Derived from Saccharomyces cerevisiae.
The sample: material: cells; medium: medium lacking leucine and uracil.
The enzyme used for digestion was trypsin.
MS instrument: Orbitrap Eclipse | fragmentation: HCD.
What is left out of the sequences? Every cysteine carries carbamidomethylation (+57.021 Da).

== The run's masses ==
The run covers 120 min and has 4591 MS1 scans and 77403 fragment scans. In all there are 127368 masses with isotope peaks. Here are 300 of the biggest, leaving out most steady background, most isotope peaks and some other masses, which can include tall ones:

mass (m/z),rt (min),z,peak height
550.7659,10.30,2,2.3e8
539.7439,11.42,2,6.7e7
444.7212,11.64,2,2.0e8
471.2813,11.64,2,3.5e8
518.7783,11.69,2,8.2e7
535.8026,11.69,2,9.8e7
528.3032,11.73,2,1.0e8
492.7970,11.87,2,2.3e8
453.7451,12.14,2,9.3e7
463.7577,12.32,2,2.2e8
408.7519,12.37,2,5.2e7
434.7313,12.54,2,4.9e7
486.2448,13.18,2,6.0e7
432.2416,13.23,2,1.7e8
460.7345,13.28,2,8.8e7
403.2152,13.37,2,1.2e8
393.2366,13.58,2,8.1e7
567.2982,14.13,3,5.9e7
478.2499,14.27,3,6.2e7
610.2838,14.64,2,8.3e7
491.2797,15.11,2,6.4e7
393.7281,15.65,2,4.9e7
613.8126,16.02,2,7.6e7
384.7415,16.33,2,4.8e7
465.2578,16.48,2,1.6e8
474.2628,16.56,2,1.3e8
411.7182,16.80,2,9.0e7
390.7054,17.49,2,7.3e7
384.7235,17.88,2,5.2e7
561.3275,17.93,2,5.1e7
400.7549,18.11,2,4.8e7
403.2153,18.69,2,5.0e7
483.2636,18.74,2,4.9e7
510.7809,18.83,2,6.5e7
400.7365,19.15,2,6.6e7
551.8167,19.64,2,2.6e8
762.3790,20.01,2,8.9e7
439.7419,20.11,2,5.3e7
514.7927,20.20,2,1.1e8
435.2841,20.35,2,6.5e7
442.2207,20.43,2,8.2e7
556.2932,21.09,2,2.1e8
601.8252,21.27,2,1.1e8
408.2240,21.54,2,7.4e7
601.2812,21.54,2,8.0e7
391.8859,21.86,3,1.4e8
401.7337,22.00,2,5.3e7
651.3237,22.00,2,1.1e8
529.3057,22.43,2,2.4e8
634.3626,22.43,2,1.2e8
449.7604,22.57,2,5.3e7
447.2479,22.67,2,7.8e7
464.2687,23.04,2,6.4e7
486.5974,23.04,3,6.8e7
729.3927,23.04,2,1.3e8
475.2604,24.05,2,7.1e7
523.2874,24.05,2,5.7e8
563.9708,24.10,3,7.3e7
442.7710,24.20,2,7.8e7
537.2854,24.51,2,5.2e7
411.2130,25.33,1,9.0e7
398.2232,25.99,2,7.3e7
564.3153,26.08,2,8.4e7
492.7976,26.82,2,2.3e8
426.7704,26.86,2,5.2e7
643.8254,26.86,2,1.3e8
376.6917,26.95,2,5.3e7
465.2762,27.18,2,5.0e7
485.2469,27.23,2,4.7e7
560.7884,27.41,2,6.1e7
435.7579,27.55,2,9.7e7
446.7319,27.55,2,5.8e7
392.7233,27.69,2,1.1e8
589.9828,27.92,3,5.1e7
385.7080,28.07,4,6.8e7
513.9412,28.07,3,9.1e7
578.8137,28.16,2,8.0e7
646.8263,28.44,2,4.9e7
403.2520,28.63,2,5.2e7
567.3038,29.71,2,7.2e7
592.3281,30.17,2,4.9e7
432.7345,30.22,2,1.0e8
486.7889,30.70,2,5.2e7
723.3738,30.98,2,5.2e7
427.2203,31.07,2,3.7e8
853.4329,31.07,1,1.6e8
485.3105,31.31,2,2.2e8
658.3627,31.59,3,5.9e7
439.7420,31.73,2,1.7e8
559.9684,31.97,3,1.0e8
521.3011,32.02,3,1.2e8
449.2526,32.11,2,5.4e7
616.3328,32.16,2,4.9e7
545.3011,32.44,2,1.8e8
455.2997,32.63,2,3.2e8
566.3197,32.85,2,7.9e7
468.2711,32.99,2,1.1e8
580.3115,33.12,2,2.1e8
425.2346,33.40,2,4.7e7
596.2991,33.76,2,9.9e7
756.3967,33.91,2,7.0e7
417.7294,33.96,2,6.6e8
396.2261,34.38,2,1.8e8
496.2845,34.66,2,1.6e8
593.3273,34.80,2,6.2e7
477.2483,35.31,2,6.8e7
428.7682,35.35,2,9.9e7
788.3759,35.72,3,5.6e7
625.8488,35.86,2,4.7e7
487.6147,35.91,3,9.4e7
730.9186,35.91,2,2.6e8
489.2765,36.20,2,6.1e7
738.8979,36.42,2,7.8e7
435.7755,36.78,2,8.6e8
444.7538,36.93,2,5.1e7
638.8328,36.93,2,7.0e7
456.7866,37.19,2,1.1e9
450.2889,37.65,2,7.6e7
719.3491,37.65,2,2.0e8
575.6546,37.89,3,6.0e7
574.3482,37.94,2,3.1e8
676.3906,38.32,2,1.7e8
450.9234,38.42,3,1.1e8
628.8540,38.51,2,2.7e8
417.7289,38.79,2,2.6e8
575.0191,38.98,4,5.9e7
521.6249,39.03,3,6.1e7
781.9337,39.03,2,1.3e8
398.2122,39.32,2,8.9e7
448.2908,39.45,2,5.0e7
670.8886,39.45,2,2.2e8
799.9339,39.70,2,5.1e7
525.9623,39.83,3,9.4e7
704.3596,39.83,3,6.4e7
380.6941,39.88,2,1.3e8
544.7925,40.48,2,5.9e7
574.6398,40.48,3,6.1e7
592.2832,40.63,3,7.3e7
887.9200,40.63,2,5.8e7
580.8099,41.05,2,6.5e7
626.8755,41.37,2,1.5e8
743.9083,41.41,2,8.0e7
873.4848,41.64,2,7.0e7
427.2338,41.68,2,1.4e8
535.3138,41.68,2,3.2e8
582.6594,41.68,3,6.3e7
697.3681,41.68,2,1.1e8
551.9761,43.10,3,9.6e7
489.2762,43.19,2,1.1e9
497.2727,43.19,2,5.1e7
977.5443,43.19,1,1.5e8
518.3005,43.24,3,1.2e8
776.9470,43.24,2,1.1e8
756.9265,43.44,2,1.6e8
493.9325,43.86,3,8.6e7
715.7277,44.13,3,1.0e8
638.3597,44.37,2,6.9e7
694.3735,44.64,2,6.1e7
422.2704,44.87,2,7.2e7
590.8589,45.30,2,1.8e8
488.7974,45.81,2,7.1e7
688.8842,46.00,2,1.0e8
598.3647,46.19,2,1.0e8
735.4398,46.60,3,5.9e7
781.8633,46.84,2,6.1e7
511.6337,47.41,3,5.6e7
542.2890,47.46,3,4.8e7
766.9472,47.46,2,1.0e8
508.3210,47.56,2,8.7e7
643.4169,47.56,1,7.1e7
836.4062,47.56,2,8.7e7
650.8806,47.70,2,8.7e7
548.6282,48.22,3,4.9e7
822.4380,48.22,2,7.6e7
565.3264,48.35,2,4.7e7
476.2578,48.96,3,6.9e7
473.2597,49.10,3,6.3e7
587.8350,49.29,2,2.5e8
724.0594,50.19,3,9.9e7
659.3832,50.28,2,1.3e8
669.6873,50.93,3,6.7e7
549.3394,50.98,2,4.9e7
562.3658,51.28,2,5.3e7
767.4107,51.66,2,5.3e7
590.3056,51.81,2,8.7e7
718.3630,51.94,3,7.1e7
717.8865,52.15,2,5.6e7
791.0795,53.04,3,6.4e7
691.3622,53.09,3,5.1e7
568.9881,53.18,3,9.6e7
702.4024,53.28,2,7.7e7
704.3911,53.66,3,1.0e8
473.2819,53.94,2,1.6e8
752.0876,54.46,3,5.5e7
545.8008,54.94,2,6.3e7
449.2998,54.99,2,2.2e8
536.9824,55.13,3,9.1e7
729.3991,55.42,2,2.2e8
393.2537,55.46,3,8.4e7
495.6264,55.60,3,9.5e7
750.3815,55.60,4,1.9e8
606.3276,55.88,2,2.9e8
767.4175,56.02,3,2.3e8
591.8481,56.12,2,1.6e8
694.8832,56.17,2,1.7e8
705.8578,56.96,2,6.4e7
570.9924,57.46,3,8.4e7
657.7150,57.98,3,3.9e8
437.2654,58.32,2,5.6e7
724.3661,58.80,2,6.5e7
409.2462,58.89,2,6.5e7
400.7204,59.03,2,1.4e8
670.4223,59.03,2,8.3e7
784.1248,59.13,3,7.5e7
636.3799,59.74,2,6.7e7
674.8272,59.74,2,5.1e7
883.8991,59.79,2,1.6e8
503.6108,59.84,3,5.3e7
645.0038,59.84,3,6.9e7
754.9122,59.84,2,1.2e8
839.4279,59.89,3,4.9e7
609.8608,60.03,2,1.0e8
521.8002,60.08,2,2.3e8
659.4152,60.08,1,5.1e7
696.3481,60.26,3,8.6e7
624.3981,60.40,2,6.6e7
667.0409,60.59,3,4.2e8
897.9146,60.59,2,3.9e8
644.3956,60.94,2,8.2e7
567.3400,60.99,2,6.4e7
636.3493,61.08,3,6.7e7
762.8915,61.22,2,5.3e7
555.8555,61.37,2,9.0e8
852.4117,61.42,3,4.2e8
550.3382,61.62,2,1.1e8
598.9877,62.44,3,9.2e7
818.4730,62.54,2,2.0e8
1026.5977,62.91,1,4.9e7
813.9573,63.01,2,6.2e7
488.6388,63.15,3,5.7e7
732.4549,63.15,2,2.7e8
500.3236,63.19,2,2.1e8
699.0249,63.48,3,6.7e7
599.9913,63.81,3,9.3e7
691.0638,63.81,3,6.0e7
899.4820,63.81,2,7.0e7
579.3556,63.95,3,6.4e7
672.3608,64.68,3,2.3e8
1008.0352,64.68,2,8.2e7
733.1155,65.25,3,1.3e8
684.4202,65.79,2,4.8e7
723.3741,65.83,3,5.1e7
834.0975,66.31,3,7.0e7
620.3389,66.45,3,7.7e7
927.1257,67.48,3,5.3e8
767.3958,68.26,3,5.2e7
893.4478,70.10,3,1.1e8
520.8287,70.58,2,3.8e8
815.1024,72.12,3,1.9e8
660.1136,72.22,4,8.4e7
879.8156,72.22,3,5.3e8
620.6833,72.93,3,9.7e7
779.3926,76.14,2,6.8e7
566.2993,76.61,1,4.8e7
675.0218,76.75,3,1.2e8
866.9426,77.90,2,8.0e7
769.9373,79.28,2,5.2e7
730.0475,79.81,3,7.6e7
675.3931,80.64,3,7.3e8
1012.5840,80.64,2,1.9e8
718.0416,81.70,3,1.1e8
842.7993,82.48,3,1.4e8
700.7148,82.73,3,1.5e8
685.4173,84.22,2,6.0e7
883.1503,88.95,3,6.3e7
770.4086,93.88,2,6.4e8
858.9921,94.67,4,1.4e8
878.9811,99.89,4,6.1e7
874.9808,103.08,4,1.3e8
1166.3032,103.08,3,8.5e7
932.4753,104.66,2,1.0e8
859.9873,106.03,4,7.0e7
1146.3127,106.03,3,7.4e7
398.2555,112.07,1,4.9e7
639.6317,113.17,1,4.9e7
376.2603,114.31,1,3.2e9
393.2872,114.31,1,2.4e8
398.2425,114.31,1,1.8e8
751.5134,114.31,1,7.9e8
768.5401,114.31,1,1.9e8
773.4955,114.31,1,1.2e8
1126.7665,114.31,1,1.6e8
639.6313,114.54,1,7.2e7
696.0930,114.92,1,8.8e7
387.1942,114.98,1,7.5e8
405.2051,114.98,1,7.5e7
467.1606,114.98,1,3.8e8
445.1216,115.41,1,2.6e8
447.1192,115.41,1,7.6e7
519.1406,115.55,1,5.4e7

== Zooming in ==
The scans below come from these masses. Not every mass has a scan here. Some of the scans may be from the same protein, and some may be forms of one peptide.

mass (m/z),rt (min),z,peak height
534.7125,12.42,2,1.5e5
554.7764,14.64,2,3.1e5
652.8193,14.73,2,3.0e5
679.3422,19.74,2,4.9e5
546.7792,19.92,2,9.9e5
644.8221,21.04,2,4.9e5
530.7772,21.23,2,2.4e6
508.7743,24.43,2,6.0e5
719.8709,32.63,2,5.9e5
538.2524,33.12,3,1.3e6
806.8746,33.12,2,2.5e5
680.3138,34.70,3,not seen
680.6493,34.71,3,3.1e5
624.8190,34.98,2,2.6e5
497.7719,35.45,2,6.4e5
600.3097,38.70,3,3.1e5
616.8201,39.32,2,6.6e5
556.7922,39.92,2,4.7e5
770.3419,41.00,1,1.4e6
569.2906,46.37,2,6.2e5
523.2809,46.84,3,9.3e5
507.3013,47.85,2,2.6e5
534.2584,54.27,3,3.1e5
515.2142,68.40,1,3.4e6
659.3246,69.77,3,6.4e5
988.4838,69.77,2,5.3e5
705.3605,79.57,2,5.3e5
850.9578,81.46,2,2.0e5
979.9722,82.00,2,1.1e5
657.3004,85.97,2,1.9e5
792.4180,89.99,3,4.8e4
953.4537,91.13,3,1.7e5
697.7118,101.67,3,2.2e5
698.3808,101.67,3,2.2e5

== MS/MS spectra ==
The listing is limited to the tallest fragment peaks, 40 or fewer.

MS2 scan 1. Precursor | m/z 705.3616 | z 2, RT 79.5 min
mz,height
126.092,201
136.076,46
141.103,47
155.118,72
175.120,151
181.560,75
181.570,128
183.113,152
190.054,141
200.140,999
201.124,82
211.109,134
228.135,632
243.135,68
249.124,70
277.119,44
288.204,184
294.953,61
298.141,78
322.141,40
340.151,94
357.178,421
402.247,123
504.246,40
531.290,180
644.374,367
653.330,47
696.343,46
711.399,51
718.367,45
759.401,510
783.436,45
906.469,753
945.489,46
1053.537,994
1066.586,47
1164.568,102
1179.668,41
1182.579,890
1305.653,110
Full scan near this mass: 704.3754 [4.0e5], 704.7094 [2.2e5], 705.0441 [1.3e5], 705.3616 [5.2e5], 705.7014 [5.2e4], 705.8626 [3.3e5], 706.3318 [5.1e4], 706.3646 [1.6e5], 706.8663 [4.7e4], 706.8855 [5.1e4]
Best candidate: NLEFFDIENIR
Chance of being right: 0.99
Alternative assignments: none in contention
Assignments:
mz,ion
175.120,y1
288.204,y2
402.247,y3
531.290,y4
644.374,y5
759.401,y6
906.469,y7
1053.537,y8
1182.579,y9
228.135,b2
357.178,b3
504.246,b4
1164.568,y9-H2O
211.109,b2-NH3
340.151,b3-NH3
200.140,a2
243.135,internal LE
249.124,internal EF-CO
277.119,internal EF

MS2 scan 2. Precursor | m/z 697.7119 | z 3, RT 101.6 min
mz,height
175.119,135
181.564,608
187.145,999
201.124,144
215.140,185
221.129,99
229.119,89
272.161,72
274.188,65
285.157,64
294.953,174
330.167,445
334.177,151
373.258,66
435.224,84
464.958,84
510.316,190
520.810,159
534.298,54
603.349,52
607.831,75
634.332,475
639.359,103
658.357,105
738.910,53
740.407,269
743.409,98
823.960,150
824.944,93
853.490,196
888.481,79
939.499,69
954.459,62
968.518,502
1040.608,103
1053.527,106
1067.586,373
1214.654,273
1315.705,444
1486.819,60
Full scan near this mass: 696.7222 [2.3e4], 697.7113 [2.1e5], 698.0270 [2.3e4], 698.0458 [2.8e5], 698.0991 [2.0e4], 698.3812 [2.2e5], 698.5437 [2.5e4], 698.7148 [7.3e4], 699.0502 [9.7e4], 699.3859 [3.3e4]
Best candidate: TLDLYK[Acetyl]TFVDLTEHVVR
Chance of being right: 0.99
Alternative assignments: none in contention
Assignments:
mz,ion
175.119,y1
274.188,y2
373.258,y3
510.316,y4
639.359,y5
740.407,y6
853.490,y7
968.518,y8
1067.586,y9
534.298,y9^2
1214.654,y10
607.831,y10^2
1315.705,y11
658.357,y11^2
743.409,y12^2
824.944,y13^2
215.140,b2
330.167,b3
187.145,a2
201.124,internal LD-CO
229.119,internal LD
272.161,internal K[Acetyl]T
334.177,internal YK[Acetyl]
435.224,internal YK[Acetyl]T

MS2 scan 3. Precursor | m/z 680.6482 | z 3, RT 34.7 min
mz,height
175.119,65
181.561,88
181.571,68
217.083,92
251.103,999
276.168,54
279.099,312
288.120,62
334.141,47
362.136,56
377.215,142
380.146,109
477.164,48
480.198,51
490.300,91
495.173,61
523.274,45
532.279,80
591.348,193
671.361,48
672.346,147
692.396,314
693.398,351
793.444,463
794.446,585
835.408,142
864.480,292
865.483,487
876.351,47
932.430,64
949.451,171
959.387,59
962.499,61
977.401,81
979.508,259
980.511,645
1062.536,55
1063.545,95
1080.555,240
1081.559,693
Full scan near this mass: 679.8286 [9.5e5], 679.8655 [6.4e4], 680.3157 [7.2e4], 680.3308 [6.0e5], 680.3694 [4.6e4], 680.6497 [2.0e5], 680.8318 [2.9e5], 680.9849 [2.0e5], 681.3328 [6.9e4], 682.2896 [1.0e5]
Best candidate: TCFHCK[Acetyl]TLNYARPQSN isolated at M+1
Chance of being right: 0.90
Alternative assignments: none in contention
Assignments:
mz,ion
672.346,y6
835.408,y7
949.451,y8
1062.536,y9
876.351,b6
977.401,b7
932.430,y8-NH3
959.387,b7-H2O
480.198,b7-H2O^2
1063.545,y9 iso1

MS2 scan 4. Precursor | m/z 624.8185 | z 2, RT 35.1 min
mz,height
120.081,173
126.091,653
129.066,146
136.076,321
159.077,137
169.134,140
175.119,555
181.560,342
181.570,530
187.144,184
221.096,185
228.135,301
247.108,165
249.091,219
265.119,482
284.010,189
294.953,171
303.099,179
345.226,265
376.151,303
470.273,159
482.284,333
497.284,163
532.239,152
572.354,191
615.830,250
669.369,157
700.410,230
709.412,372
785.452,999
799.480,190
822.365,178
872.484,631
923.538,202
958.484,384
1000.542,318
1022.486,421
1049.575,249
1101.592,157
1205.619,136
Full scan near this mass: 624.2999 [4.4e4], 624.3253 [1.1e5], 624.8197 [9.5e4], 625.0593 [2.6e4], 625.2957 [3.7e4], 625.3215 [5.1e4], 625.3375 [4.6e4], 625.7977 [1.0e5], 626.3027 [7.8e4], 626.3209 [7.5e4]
Best candidate: M[Oxidation]TQSPALSLER
Chance of being right: 0.99
Alternative assignments: none in contention
Assignments:
mz,ion
175.119,y1
785.452,y7
872.484,y8
1000.542,y9
1101.592,y10
249.091,b2
221.096,a2

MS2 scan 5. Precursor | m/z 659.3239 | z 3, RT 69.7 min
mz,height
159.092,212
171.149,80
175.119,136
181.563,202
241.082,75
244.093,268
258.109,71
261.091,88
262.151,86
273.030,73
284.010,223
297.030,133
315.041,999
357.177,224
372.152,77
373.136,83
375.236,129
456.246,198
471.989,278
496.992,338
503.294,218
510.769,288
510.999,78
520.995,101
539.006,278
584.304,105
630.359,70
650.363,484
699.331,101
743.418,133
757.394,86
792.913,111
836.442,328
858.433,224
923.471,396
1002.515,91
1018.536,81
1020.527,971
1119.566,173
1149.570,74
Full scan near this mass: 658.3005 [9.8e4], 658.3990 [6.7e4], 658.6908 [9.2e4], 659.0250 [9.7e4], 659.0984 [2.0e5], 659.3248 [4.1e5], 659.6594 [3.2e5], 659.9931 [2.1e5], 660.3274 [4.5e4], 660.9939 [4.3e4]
Best candidate: QDLVQDQEPSWFQLSR
Chance of being right: 0.99
Alternative assignments: none in contention
Assignments:
mz,ion
175.119,y1
262.151,y2
375.236,y3
503.294,y4
650.363,y5
836.442,y6
923.471,y7
1020.527,y8
510.769,y8^2
1149.570,y9
244.093,b2
357.177,b3
456.246,b4
584.304,b5
699.331,b6
1002.515,y8-H2O
258.109,internal QE
372.152,internal QDQ
373.136,internal DQE
159.092,imm W

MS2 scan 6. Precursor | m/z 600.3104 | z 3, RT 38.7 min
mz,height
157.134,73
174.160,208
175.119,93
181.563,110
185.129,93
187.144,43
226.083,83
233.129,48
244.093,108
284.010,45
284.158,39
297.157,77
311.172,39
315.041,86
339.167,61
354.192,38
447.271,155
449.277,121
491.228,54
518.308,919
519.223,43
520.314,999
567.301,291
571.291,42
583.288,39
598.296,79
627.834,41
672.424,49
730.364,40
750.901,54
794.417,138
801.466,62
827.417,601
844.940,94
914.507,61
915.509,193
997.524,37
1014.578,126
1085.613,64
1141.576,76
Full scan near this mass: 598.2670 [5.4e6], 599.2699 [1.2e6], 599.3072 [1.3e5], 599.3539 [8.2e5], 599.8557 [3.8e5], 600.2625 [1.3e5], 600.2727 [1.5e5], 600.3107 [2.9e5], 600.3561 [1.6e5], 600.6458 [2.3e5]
Best candidate: ENLSTLGSK[Acetyl]PYPGHTR
Chance of being right: 0.99
Alternative assignments: none in contention
Assignments:
mz,ion
175.119,y1
567.301,y5
284.158,y5^2
730.364,y6
827.417,y7
997.524,y8
1141.576,y10
571.291,y10^2
627.834,y11^2
244.093,b2
226.083,b2-H2O
339.167,b3-H2O

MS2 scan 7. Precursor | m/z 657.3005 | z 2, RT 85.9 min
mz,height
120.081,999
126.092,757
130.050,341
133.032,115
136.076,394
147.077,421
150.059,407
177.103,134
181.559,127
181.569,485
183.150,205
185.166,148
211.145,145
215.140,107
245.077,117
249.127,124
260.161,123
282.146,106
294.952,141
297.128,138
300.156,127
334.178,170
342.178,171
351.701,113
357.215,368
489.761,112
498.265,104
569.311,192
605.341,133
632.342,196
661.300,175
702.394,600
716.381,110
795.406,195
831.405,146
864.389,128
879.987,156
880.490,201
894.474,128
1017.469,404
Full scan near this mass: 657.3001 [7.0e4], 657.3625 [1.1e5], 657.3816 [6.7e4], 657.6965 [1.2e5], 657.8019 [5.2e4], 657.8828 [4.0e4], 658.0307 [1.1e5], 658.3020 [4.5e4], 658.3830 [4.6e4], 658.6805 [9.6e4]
Best candidate: K[Acetyl]PPGFFDEGFM
Chance of being right: 0.98
Alternative assignments: none in contention
Assignments:
mz,ion
150.059,y1
297.128,y2
569.311,b5
716.381,b6
831.405,b7
1017.469,b9
661.300,internal PPGFFD
120.081,imm F
126.092,imm K(ac)-NH3

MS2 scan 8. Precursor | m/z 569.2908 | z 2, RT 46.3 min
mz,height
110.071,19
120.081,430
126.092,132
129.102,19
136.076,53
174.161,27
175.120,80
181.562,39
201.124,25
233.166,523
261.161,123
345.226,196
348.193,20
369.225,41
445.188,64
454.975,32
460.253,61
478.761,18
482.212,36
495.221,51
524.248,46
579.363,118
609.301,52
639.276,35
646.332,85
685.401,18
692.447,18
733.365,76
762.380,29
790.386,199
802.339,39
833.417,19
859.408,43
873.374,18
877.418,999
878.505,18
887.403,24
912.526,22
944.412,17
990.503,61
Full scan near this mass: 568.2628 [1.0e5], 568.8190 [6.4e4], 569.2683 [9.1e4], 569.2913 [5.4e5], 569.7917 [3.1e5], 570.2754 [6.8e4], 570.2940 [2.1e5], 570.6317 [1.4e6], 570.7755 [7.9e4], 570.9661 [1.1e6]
Best candidate: FLSGSWDK[Acetyl]R
Chance of being right: 0.99
Alternative assignments: none in contention
Assignments:
mz,ion
175.120,y1
345.226,y2
460.253,y3
646.332,y4
733.365,y5
790.386,y6
877.418,y7
990.503,y8
261.161,b2
348.193,b3
859.408,y7-H2O
233.166,a2
201.124,internal LS
120.081,imm F
126.092,imm K(ac)-NH3

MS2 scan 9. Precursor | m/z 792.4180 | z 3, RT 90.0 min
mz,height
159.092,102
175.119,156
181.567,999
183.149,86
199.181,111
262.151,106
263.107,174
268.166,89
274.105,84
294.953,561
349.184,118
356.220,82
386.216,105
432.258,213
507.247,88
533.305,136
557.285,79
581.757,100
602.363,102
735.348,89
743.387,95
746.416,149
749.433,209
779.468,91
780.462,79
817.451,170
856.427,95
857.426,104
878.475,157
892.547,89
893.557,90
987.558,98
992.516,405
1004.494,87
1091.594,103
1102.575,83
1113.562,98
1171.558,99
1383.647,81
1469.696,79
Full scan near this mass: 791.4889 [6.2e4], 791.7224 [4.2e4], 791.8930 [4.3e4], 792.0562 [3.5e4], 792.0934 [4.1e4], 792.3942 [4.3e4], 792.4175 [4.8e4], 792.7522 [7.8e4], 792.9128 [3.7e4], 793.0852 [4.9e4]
Best candidate: LLEWDLQTGDIVNEFK[Acetyl]K[Acetyl]SR
Chance of being right: 0.90
Alternative assignments: none in contention
Assignments:
mz,ion
175.119,y1
262.151,y2
432.258,y3
602.363,y4
749.433,y5
878.475,y6
992.516,y7
1091.594,y8
356.220,b3
1171.558,b10
199.181,a2
274.105,internal TGD
159.092,imm W

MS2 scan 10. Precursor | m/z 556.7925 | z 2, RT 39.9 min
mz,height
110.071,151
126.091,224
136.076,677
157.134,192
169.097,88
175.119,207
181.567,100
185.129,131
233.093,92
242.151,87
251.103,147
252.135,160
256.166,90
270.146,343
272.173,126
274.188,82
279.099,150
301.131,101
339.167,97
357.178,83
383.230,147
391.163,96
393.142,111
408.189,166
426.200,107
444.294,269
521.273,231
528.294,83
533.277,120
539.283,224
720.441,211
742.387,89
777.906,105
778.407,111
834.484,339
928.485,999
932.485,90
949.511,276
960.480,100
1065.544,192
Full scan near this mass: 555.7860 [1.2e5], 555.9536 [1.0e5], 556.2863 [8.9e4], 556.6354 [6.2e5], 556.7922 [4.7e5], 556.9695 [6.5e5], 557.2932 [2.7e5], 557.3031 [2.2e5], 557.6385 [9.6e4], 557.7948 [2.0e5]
Best candidate: YDNYLK[Acetyl]VR
Chance of being right: 0.99
Alternative assignments: none in contention
Assignments:
mz,ion
175.119,y1
274.188,y2
444.294,y3
720.441,y5
834.484,y6
949.511,y7
279.099,b2
393.142,b3
932.485,y7-NH3
251.103,a2
126.091,imm K(ac)-NH3
136.076,imm Y

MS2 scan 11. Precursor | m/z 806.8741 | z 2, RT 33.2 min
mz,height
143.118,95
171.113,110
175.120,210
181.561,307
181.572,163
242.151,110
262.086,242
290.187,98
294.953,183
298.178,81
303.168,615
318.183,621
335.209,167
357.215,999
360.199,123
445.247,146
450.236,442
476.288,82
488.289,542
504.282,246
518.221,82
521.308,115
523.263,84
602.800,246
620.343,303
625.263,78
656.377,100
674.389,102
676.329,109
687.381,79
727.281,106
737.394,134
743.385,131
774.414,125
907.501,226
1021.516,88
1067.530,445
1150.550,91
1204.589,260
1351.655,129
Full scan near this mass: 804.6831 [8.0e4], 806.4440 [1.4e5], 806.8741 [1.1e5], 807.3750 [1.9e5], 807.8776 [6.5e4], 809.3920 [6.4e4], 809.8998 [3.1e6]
Best candidate: TCFHCK[Acetyl]TLNYAR
Chance of being right: 0.99
Alternative assignments: none in contention
Assignments:
mz,ion
175.120,y1
523.263,y4
737.394,y6
907.501,y7
1067.530,y8
1204.589,y9
602.800,y9^2
1351.655,y10
676.329,y10^2
262.086,b2
360.199,y6-H2O^2
445.247,y7-H2O^2
143.118,imm K(ac)

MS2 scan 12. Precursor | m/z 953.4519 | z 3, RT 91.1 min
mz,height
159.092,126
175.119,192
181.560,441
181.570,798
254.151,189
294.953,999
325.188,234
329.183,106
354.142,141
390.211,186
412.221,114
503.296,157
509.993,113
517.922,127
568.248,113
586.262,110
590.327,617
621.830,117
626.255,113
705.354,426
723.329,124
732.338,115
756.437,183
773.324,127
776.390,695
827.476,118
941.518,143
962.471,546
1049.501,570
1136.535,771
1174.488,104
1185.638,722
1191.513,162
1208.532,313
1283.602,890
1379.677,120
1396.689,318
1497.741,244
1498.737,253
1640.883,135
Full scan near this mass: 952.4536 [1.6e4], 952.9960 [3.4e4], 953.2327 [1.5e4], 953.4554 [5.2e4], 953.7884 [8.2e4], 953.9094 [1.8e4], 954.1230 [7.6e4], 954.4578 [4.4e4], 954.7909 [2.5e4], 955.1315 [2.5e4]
Best candidate: QQNSQGFNESAK[Acetyl]TLFSSWADSLNTR
Chance of being right: 0.99
Alternative assignments: none in contention
Assignments:
mz,ion
175.119,y1
390.211,y3
503.296,y4
590.327,y5
705.354,y6
776.390,y7
962.471,y8
1049.501,y9
1136.535,y10
1283.602,y11
1396.689,y12
1497.741,y13
586.262,b5
1191.513,b11
354.142,b3-NH3
568.248,b5-H2O
626.255,b6-NH3
773.324,b7-NH3
1174.488,b11-NH3
329.183,internal SAK[Acetyl]
159.092,imm W
1498.737,y13 iso1

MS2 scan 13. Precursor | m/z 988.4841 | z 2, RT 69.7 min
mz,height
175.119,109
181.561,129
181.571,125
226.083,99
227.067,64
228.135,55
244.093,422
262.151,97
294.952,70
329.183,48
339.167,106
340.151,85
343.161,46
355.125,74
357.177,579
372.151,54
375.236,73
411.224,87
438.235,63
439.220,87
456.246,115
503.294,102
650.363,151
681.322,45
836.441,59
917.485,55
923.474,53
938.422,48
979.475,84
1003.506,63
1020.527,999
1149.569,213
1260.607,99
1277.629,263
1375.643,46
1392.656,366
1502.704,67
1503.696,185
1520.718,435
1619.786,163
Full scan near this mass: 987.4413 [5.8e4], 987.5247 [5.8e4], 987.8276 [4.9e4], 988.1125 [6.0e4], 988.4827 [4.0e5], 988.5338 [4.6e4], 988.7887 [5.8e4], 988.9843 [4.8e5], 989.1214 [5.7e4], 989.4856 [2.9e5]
Same neutral mass as scan 5, at another charge and at about the same time. The peaks in common include scan 5's y2, y3, y4, y5, y6, y7, y8 and y9.
Best candidate: QDLVQDQEPSWFQLSR
Chance of being right: 0.99
Alternative assignments: none in contention
Assignments:
mz,ion
175.119,y1
262.151,y2
375.236,y3
503.294,y4
650.363,y5
836.441,y6
923.474,y7
1020.527,y8
1149.569,y9
1277.629,y10
1392.656,y11
1520.718,y12
1619.786,y13
244.093,b2
357.177,b3
456.246,b4
1003.506,y8-NH3
1260.607,y10-NH3
1502.704,y12-H2O
1503.696,y12-NH3
226.083,b2-H2O
227.067,b2-NH3
339.167,b3-H2O
340.151,b3-NH3
438.235,b4-H2O
439.220,b4-NH3
681.322,b6-H2O
938.422,b8-H2O
329.183,a3
979.475,precursor-H2O^2
228.135,internal VQ
343.161,internal VQD
372.151,internal QDQ

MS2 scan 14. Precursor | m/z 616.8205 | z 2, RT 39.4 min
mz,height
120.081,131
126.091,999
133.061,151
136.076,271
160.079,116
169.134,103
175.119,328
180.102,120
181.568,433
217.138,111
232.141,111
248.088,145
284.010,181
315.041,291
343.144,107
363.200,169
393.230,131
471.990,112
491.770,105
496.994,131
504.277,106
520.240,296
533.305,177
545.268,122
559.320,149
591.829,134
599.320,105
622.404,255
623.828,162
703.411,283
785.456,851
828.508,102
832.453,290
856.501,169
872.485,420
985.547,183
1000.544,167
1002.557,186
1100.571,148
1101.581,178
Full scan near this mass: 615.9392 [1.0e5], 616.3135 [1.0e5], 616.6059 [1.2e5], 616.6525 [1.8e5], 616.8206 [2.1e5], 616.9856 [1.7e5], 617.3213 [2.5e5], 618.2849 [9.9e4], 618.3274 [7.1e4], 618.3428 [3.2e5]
Against scan 4, the neutral mass is about 16.00 Da lighter. Recurring here: scan 4's y1, y7, y8 and y9.
Best candidate: MTQSPALSLER
Chance of being right: 0.99
Alternative assignments: none in contention
Assignments:
mz,ion
175.119,y1
504.277,y4
785.456,y7
393.230,y7^2
872.485,y8
1000.544,y9
491.770,y9-H2O^2
343.144,b3-H2O

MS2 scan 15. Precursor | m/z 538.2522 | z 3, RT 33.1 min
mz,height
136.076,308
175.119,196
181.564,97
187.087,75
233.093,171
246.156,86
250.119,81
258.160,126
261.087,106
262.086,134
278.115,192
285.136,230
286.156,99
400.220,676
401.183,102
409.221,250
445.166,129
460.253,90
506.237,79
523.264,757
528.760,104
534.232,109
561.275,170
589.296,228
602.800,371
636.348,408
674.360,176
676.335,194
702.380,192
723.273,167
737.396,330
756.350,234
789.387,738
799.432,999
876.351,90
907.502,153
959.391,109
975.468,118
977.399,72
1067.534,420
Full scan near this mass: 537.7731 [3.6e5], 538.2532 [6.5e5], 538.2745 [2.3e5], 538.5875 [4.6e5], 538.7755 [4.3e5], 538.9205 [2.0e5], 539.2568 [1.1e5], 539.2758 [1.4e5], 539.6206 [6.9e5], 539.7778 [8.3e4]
Same neutral mass as scan 11, at another charge and at about the same time. Shared peaks include that scan's b2, y1, y4, y6, y7, y8, y9^2 and y10^2.
Best candidate: TCFHCK[Acetyl]TLNYAR
Chance of being right: 0.99
Alternative assignments: none in contention
Assignments:
mz,ion
175.119,y1
246.156,y2
409.221,y3
523.264,y4
636.348,y5
737.396,y6
907.502,y7
1067.534,y8
602.800,y9^2
676.335,y10^2
756.350,y11^2
262.086,b2
876.351,b6
977.399,b7
506.237,y4-NH3
959.391,b7-H2O
250.119,internal NY-CO
278.115,internal NY
285.136,internal FH
445.166,internal CFH
136.076,imm Y

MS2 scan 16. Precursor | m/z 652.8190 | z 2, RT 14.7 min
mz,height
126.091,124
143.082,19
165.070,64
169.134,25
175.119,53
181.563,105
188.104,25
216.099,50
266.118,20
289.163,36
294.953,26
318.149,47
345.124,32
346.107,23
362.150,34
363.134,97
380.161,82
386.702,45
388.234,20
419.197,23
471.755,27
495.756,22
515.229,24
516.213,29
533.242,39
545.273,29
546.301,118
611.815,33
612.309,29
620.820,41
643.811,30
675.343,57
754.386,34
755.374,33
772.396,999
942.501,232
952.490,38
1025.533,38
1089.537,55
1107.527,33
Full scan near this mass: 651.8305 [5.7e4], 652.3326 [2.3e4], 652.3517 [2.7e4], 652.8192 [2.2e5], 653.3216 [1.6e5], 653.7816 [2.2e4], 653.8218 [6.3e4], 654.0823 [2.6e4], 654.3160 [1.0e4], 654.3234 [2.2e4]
Best candidate: NTM[Oxidation]K[Acetyl]PEGTVNR
Chance of being right: 0.99
Alternative assignments: none in contention
Assignments:
mz,ion
175.119,y1
289.163,y2
388.234,y3
546.301,y5
675.343,y6
772.396,y7
386.702,y7^2
942.501,y8
471.755,y8^2
1089.537,y9
545.273,y9^2
216.099,b2
363.134,b3
533.242,b4
754.386,y7-H2O
755.374,y7-NH3
1025.533,y9-CH4SO
345.124,b3-H2O
346.107,b3-NH3
515.229,b4-H2O
516.213,b4-NH3
188.104,a2
620.820,precursor-CH4SO^2
643.811,precursor-H2O^2
318.149,internal M[Oxidation]K[Acetyl]
419.197,internal TM[Oxidation]K[Acetyl]
126.091,imm K(ac)-NH3

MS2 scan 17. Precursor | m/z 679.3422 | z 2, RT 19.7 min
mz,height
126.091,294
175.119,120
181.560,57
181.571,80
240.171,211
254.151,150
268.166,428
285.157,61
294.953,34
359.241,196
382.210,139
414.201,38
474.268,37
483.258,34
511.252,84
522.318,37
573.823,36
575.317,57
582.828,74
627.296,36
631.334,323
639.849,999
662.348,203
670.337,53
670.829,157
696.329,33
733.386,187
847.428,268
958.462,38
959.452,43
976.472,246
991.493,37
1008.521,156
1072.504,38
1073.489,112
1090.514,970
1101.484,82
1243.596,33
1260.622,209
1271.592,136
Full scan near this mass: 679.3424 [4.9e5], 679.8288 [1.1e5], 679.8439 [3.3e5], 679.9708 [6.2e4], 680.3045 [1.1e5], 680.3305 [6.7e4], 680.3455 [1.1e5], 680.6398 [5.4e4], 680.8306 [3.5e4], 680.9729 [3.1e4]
Best candidate: PK[Acetyl]NENASTDALR
Chance of being right: 0.99
Alternative assignments: none in contention
Assignments:
mz,ion
175.119,y1
359.241,y3
474.268,y4
575.317,y5
662.348,y6
733.386,y7
847.428,y8
976.472,y9
1090.514,y10
1260.622,y11
268.166,b2
382.210,b3
511.252,b4
696.329,b6
958.462,y9-H2O
959.452,y9-NH3
1072.504,y10-H2O
1073.489,y10-NH3
1243.596,y11-NH3
240.171,a2
483.258,a4
670.337,precursor-H2O^2
670.829,precursor-NH3^2
285.157,internal K[Acetyl]N
414.201,internal K[Acetyl]NE
126.091,imm K(ac)-NH3

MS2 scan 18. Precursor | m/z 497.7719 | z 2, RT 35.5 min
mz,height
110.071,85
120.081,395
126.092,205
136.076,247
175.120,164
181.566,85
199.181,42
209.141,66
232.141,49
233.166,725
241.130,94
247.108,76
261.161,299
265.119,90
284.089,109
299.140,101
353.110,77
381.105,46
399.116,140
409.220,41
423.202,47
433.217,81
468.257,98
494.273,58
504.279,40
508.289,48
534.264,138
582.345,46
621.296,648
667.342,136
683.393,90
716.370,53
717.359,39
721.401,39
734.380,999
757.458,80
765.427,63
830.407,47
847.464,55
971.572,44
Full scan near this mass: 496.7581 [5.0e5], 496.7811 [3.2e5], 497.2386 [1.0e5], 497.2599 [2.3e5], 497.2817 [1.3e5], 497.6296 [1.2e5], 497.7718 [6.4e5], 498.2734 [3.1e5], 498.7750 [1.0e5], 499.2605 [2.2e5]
Best candidate: FIISTSGNR
Chance of being right: 0.98
Alternative assignments: none in contention
Assignments:
mz,ion
175.120,y1
433.217,y4
534.264,y5
621.296,y6
734.380,y7
847.464,y8
261.161,b2
716.370,y7-H2O
717.359,y7-NH3
233.166,a2
120.081,imm F

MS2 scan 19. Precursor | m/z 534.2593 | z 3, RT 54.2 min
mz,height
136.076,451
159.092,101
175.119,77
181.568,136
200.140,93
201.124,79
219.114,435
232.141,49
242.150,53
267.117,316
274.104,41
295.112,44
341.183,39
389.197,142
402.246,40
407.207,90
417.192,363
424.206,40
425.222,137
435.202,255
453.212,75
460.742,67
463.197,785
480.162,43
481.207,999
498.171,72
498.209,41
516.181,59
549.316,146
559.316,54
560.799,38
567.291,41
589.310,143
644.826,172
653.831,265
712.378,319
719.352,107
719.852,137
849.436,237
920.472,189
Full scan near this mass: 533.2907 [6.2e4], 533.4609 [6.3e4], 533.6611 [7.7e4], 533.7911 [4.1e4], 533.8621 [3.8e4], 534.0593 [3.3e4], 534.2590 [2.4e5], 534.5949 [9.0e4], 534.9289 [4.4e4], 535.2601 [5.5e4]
Best candidate: YMEGSIAHYFK[Acetyl]GR
Chance of being right: 0.99
Alternative assignments: none in contention
Assignments:
mz,ion
175.119,y1
232.141,y2
402.246,y3
549.316,y4
712.378,y5
849.436,y6
425.222,y6^2
920.472,y7
460.742,y7^2
560.799,y9^2
589.310,y10^2
653.831,y11^2
719.352,y12^2
295.112,b2
644.826,y11-H2O^2
267.117,a2
201.124,internal SI
274.104,internal EGS
136.076,imm Y
719.852,y12^2 iso1

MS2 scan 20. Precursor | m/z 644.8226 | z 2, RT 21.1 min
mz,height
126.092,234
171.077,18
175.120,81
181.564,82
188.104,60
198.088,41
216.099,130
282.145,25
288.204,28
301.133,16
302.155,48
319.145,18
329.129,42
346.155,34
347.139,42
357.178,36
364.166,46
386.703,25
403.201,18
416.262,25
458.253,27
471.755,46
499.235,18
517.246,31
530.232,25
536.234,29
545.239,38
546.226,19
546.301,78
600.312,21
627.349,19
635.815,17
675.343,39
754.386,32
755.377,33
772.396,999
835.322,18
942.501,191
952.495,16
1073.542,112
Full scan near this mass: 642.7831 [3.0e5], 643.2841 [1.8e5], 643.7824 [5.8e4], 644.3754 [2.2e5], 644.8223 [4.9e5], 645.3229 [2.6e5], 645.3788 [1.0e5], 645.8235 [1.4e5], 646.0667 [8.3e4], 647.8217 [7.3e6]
Against scan 16, the neutral mass is about 15.99 Da lighter. The peaks in common include that scan's b2, y1, y5, y6, y7, y7^2, y8 and y8^2. Moved by the same mass: scan 16's b3 to 347.139, b4 to 517.246, y9 to 1073.542.
Best candidate: NTMK[Acetyl]PEGTVNR
Chance of being right: 0.99
Alternative assignments: none in contention
Assignments:
mz,ion
175.120,y1
546.301,y5
675.343,y6
772.396,y7
386.703,y7^2
942.501,y8
471.755,y8^2
1073.542,y9
216.099,b2
347.139,b3
517.246,b4
754.386,y7-H2O
755.377,y7-NH3
198.088,b2-H2O
329.129,b3-H2O
499.235,b4-H2O
188.104,a2
319.145,a3
635.815,precursor-H2O^2
302.155,internal MK[Acetyl]
403.201,internal TMK[Acetyl]
126.092,imm K(ac)-NH3

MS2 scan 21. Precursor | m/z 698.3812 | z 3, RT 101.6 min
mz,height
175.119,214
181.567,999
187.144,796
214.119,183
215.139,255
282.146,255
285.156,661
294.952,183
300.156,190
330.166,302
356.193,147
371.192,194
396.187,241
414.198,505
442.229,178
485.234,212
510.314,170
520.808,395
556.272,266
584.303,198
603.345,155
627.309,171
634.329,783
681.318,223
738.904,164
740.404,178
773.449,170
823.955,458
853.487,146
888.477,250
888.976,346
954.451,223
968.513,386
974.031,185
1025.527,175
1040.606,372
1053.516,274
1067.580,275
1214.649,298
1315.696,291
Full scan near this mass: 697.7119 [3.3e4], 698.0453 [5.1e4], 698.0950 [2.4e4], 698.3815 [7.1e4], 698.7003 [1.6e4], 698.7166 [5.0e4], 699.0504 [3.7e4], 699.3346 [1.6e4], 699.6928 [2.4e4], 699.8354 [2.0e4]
Best candidate: TLDLYK[Acetyl]TFVDLTEHVVR isolated at M+2
Chance of being right: 0.99
Alternative assignments: none in contention
Assignments:
mz,ion
175.119,y1
510.314,y4
740.404,y6
853.487,y7
968.513,y8
1067.580,y9
1214.649,y10
1315.696,y11
215.139,b2
330.166,b3
187.144,a2

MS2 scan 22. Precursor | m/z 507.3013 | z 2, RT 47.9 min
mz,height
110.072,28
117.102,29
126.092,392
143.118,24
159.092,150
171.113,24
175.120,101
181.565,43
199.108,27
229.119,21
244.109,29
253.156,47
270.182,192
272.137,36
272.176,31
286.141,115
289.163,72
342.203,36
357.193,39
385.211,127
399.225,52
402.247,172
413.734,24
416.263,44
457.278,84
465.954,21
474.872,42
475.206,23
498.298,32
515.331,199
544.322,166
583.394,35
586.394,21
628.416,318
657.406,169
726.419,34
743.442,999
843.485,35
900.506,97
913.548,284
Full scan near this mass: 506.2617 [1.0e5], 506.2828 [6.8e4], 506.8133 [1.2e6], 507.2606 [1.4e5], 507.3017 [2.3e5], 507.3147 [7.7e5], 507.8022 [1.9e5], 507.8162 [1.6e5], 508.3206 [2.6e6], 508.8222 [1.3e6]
Best candidate: LGWIQK[Acetyl]AR
Chance of being right: 0.99
Alternative assignments: none in contention
Assignments:
mz,ion
175.120,y1
416.263,y3
544.322,y4
657.406,y5
843.485,y6
900.506,y7
171.113,b2
357.193,b3
413.734,y6-NH3^2
143.118,a2
498.298,precursor-H2O^2
126.092,imm K(ac)-NH3
159.092,imm W

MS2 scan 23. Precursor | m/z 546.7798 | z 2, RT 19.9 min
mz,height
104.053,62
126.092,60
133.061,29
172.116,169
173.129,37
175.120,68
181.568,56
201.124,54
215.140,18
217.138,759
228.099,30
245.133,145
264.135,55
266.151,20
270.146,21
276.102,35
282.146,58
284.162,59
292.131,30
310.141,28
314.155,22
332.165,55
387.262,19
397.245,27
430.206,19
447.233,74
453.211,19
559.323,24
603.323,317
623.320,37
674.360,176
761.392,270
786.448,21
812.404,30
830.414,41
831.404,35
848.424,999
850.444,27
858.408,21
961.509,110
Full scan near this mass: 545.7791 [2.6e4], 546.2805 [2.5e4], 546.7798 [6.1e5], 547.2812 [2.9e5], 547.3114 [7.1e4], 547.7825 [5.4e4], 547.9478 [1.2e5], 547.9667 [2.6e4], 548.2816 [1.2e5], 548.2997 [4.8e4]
Best candidate: MLSSAGVNSAR
Chance of being right: 0.99
Alternative assignments: none in contention
Assignments:
mz,ion
175.120,y1
447.233,y4
603.323,y6
674.360,y7
761.392,y8
848.424,y9
961.509,y10
245.133,b2
332.165,b3
430.206,y4-NH3
830.414,y9-H2O
831.404,y9-NH3
314.155,b3-H2O
217.138,a2
173.129,internal LS-CO
201.124,internal LS
104.053,imm M

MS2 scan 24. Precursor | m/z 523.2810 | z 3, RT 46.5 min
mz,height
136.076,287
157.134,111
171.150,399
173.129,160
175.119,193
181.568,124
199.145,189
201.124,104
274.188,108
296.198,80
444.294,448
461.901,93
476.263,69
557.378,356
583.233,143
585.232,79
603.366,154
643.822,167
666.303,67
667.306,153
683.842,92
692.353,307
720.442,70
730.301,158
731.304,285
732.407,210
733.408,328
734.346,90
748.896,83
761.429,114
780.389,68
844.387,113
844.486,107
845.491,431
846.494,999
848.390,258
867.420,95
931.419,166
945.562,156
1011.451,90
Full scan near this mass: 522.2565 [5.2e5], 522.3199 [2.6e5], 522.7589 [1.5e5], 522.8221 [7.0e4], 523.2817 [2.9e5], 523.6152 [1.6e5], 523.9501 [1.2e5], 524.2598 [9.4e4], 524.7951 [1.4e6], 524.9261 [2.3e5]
Compared with scan 10, the neutral mass is about 455.25 Da heavier. Recurring here: that scan's y1, y2, y3 and y5. Shifted by that mass: that scan's b2 to 734.346 (b6 here), b3 to 848.390 (b7 here).
Best candidate: ALDRYDNYLK[Acetyl]VR
Chance of being right: 0.99
Alternative assignments: none in contention
Assignments:
mz,ion
175.119,y1
274.188,y2
444.294,y3
557.378,y4
720.442,y5
692.353,y10^2
748.896,y11^2
734.346,b6
848.390,b7
1011.451,b8
683.842,y10-NH3^2
157.134,a2
136.076,imm Y

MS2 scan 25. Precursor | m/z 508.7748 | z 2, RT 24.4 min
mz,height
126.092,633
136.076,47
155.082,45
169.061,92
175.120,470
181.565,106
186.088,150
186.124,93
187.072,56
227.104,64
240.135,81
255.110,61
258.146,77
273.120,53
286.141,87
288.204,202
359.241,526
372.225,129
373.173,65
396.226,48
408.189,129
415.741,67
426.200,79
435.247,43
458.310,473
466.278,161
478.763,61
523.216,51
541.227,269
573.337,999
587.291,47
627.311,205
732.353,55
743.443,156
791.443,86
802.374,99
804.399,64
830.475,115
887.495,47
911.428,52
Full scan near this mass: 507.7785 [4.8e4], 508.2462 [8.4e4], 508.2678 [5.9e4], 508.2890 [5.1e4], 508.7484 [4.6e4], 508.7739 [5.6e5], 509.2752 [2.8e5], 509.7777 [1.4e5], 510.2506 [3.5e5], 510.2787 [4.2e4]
Best candidate: EGSK[Acetyl]DVALR
Chance of being right: 0.99
Alternative assignments: none in contention
Assignments:
mz,ion
175.120,y1
288.204,y2
359.241,y3
458.310,y4
573.337,y5
743.443,y6
372.225,y6^2
830.475,y7
415.741,y7^2
887.495,y8
187.072,b2
435.247,y8-H2O^2
169.061,b2-H2O
426.200,b4-H2O
541.227,b5-H2O
240.135,internal SK[Acetyl]-H2O
258.146,internal SK[Acetyl]
286.141,internal K[Acetyl]D
373.173,internal SK[Acetyl]D
126.092,imm K(ac)-NH3

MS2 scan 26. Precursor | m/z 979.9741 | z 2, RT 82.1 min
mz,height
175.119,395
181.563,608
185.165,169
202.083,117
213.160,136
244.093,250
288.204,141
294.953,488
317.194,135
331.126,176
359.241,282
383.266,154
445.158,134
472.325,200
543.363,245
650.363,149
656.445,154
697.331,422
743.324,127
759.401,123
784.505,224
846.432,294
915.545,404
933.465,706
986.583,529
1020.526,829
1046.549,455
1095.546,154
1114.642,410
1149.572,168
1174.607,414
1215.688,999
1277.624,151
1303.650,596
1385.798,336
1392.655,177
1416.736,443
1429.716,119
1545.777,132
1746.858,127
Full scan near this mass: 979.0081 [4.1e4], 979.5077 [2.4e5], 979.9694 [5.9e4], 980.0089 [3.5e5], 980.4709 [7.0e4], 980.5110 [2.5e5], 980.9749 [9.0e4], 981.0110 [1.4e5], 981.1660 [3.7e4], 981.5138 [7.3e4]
Compared with scan 5, this peptide measures about 17.02 Da lighter. The peaks in common include that scan's y1, y5, y8 and y9.
Best candidate: [Gln->pyro-Glu]-QDLVQDQEPSWFQLSR
Chance of being right: 0.90
Alternative assignments: none in contention
Assignments:
mz,ion
175.119,y1
650.363,y5
1020.526,y8
1149.572,y9
1277.624,y10
1392.655,y11

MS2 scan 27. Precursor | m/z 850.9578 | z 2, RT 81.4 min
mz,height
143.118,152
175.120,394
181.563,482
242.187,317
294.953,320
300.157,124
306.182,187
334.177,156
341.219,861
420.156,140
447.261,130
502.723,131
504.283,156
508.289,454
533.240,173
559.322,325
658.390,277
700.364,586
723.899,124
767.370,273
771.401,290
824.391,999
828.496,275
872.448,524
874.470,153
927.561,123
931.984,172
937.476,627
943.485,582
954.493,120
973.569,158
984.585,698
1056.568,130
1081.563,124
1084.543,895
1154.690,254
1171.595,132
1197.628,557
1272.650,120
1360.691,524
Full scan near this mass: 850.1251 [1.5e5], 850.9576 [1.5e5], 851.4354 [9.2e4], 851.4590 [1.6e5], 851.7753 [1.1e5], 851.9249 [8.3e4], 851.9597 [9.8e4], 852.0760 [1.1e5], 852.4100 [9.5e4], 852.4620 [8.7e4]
Best candidate: GLK[Acetyl]YLFLGGSDGYIR
Chance of being right: 0.98
Alternative assignments: none in contention
Assignments:
mz,ion
175.120,y1
508.289,y4
767.370,y7
824.391,y8
937.476,y9
1084.543,y10
1197.628,y11
1360.691,y12
341.219,b3
504.283,b4
143.118,a2
306.182,internal K[Acetyl]Y-CO
334.177,internal K[Acetyl]Y
447.261,internal LK[Acetyl]Y

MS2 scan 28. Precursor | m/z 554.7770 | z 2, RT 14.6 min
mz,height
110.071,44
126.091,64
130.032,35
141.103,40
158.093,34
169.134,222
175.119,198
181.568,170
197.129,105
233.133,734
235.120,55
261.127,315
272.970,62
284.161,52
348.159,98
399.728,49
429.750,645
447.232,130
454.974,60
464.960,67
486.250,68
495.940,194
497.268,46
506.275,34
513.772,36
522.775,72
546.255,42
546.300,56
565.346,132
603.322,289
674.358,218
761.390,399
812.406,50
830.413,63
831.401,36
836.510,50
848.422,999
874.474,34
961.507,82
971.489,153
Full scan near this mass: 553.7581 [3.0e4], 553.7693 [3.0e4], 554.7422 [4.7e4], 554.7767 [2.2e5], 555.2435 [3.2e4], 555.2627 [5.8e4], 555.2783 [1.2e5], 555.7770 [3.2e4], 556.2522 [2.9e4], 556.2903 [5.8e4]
Relative to scan 23, the neutral mass is about 15.99 Da heavier. Shared peaks include that scan's y1, y4, y6, y7, y8, y9 and y10. Moved by the same mass: that scan's b2 to 261.127, b3 to 348.159.
Best candidate: M[Oxidation]LSSAGVNSAR
Chance of being right: 0.99
Alternative assignments: none in contention
Assignments:
mz,ion
175.119,y1
447.232,y4
546.300,y5
603.322,y6
674.358,y7
761.390,y8
848.422,y9
961.507,y10
261.127,b2
348.159,b3
158.093,y1-NH3
830.413,y9-H2O
831.401,y9-NH3
197.129,b2-CH4SO
284.161,b3-CH4SO
233.133,a2
522.775,precursor-CH4SO^2

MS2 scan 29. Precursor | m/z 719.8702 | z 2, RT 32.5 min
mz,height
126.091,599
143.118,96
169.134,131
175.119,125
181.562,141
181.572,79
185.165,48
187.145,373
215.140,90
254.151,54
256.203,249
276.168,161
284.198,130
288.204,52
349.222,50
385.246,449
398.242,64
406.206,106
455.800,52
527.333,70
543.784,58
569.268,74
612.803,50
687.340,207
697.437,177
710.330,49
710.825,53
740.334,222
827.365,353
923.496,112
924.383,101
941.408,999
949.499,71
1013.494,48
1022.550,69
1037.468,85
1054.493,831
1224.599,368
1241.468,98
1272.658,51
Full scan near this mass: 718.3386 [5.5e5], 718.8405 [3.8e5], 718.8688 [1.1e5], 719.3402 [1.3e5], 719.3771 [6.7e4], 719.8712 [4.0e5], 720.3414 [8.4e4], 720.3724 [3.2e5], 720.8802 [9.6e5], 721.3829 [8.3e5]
Best candidate: TLK[Acetyl]LNSGNYGSSR
Chance of being right: 0.99
Alternative assignments: none in contention
Assignments:
mz,ion
175.119,y1
406.206,y4
569.268,y5
740.334,y7
827.365,y8
941.408,y9
1054.493,y10
1224.599,y11
612.803,y11^2
215.140,b2
385.246,b3
924.383,y9-NH3
1037.468,y10-NH3
187.145,a2
256.203,internal LK[Acetyl]-CO
284.198,internal LK[Acetyl]
398.242,internal K[Acetyl]LN
126.091,imm K(ac)-NH3
143.118,imm K(ac)

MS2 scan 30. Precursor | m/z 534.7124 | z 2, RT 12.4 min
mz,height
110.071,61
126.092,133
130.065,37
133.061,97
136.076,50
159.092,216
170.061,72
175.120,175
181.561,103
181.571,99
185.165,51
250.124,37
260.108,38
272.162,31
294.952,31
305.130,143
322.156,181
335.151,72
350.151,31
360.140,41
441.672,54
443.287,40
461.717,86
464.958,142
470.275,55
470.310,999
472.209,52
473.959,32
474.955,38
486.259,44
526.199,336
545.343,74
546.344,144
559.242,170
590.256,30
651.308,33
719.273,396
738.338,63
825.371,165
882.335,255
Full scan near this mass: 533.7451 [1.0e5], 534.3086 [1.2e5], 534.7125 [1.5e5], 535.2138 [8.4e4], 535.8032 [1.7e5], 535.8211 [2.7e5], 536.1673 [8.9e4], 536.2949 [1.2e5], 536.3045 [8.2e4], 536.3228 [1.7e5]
Best candidate: WYCSHCR
Chance of being right: 0.99
Alternative assignments: none in contention
Assignments:
mz,ion
175.120,y1
335.151,y2
472.209,y3
559.242,y4
719.273,y5
360.140,y5^2
882.335,y6
441.672,y6^2
350.151,b2
322.156,a2
526.199,precursor-NH3^2
110.071,imm H
136.076,imm Y
159.092,imm W

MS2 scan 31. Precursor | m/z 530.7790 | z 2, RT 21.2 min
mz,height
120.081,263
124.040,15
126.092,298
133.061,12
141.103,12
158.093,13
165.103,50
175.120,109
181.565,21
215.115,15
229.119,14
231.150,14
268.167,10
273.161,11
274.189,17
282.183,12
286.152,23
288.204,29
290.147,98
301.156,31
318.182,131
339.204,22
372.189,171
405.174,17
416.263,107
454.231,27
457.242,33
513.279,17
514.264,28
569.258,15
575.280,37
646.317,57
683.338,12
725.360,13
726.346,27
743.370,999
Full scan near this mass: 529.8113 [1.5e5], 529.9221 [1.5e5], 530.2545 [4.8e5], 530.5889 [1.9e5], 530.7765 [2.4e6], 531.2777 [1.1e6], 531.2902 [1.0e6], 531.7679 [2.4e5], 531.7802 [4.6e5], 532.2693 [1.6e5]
Best candidate: FK[Acetyl]PAK[Acetyl]DDR
Chance of being right: 0.90
Alternative assignments: none in contention
Assignments:
mz,ion
175.120,y1
290.147,y2
405.174,y3
575.280,y4
646.317,y5
743.370,y6
372.189,y6^2
457.242,y7^2
318.182,b2
158.093,y1-NH3
725.360,y6-H2O
726.346,y6-NH3
301.156,b2-NH3
268.167,internal K[Acetyl]P
339.204,internal K[Acetyl]PA
454.231,internal PAK[Acetyl]D
569.258,internal PAK[Acetyl]DD
120.081,imm F
126.092,imm K(ac)-NH3

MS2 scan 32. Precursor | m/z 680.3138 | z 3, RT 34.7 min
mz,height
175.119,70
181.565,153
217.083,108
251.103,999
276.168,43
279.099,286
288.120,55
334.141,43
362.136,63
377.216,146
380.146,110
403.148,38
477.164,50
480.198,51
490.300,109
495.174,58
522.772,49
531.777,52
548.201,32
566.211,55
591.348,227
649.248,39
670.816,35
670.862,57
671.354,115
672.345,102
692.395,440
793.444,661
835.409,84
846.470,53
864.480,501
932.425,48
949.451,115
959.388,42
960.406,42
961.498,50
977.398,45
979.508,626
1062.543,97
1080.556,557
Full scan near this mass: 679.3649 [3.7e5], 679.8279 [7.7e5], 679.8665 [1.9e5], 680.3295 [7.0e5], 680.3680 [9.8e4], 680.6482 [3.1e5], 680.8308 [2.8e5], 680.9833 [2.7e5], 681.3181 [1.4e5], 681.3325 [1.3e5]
Against scan 15, this peptide measures about 426.18 Da heavier. Recurring here: that scan's b7. Moved by the same mass: that scan's y2 to 672.345 (y6 here), y3 to 835.409 (y7 here), y4 to 949.451 (y8 here), y5 to 1062.543 (y9 here).
Best candidate: TCFHCK[Acetyl]TLNYARPQSN
Chance of being right: 0.70
Alternative assignments: [Acetyl]-TCFHCKTLNYARPQSN [0.15]
Too few site-determining ions to place the modification firmly.
Assignments, assuming the first:
mz,ion
672.345,y6
835.409,y7
949.451,y8
1062.543,y9
531.777,y9^2
977.398,b7
932.425,y8-NH3
959.388,b7-H2O
480.198,b7-H2O^2
Probably co-isolated: DYTDATTTLTTR (2+, m/z 679.83): y1 175.119, y2 276.168, b2 279.099, y3 377.216, b3 380.146, y4 490.300, b4 495.174, b5 566.211, y5 591.348, y6 692.395, y7 793.444, y8 864.480, y9 979.508, y10 1080.556

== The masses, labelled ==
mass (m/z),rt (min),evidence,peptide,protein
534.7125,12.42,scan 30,WYCSHCR,BNA1
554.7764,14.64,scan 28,M[Oxidation]LSSAGVNSAR,SFT2
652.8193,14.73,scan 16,NTM[Oxidation]K[Acetyl]PEGTVNR,FLC3
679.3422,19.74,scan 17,PK[Acetyl]NENASTDALR,FLC3
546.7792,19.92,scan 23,MLSSAGVNSAR,SFT2
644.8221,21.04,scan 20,NTMK[Acetyl]PEGTVNR,FLC3
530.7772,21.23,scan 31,FK[Acetyl]PAK[Acetyl]DDR,FLC3 (or a close relative)
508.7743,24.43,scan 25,EGSK[Acetyl]DVALR,YAP1801
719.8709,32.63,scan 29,TLK[Acetyl]LNSGNYGSSR,YAP1801
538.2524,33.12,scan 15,TCFHCK[Acetyl]TLNYAR,BNA1
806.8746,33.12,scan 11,TCFHCK[Acetyl]TLNYAR,BNA1
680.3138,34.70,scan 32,TCFHCK[Acetyl]TLNYARPQSN (site uncertain),BNA1
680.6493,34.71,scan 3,TCFHCK[Acetyl]TLNYARPQSN isolated at M+1,BNA1
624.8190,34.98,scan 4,M[Oxidation]TQSPALSLER,SPT8
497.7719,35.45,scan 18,FIISTSGNR,SPT8
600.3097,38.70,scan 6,ENLSTLGSK[Acetyl]PYPGHTR,FLC3
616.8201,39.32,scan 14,MTQSPALSLER,SPT8
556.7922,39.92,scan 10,YDNYLK[Acetyl]VR,YAP1801
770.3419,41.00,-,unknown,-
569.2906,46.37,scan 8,FLSGSWDK[Acetyl]R,SPT8
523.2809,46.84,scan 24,ALDRYDNYLK[Acetyl]VR,YAP1801
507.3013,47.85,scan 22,LGWIQK[Acetyl]AR,FLC3
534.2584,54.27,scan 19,YMEGSIAHYFK[Acetyl]GR,SPT8
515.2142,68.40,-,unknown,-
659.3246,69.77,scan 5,QDLVQDQEPSWFQLSR,SFT2
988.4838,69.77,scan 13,QDLVQDQEPSWFQLSR,SFT2
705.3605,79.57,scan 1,NLEFFDIENIR,YAP1801
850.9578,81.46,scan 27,GLK[Acetyl]YLFLGGSDGYIR,SPT8
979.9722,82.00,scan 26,[Gln->pyro-Glu]-QDLVQDQEPSWFQLSR,SFT2
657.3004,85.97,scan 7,K[Acetyl]PPGFFDEGFM,FLC3
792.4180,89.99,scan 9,LLEWDLQTGDIVNEFK[Acetyl]K[Acetyl]SR,SPT8
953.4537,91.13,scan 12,QQNSQGFNESAK[Acetyl]TLFSSWADSLNTR,SFT2
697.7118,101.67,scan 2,TLDLYK[Acetyl]TFVDLTEHVVR,YAP1801
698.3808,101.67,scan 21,TLDLYK[Acetyl]TFVDLTEHVVR isolated at M+2,YAP1801

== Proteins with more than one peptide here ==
- Scans 1, 2, 10, 21, 24, 25 and 29: 6 peptides of Clathrin coat assembly protein AP180A (YAP1801, P38856). These scans cover residues 69-77, 82-92, 104-115, 133-145 and 223-239 of its 637 residues.
- Scans 3, 11, 15, 30 and 32: 3 peptides of 3-hydroxyanthranilate 3,4-dioxygenase (BNA1, P47096). These scans cover residues 124-130 and 162-177 of its 177 residues.
- Scans 4, 8, 9, 14, 18, 19 and 27: 6 peptides of SAGA complex subunit SPT8 (SPT8, P38915). These scans cover residues 186-200, 291-303, 322-349, 448-458 and 576-584 of its 602 residues.
- Scans 5, 12, 13, 23, 26 and 28: 3 peptides of Protein transport protein SFT2 (SFT2, P38166). These scans cover residues 25-49, 62-77 and 200-210 of its 215 residues.
- Scans 6, 7, 16, 17, 20, 22 and 31: 6 peptides of Putative flavin carrier protein 3 (FLC3, P53121). These scans cover residues 356-363, 592-599, 605-615, 681-692, 711-726 and 792-802 of its 802 residues. 1 of the peptides could also come from a close relative.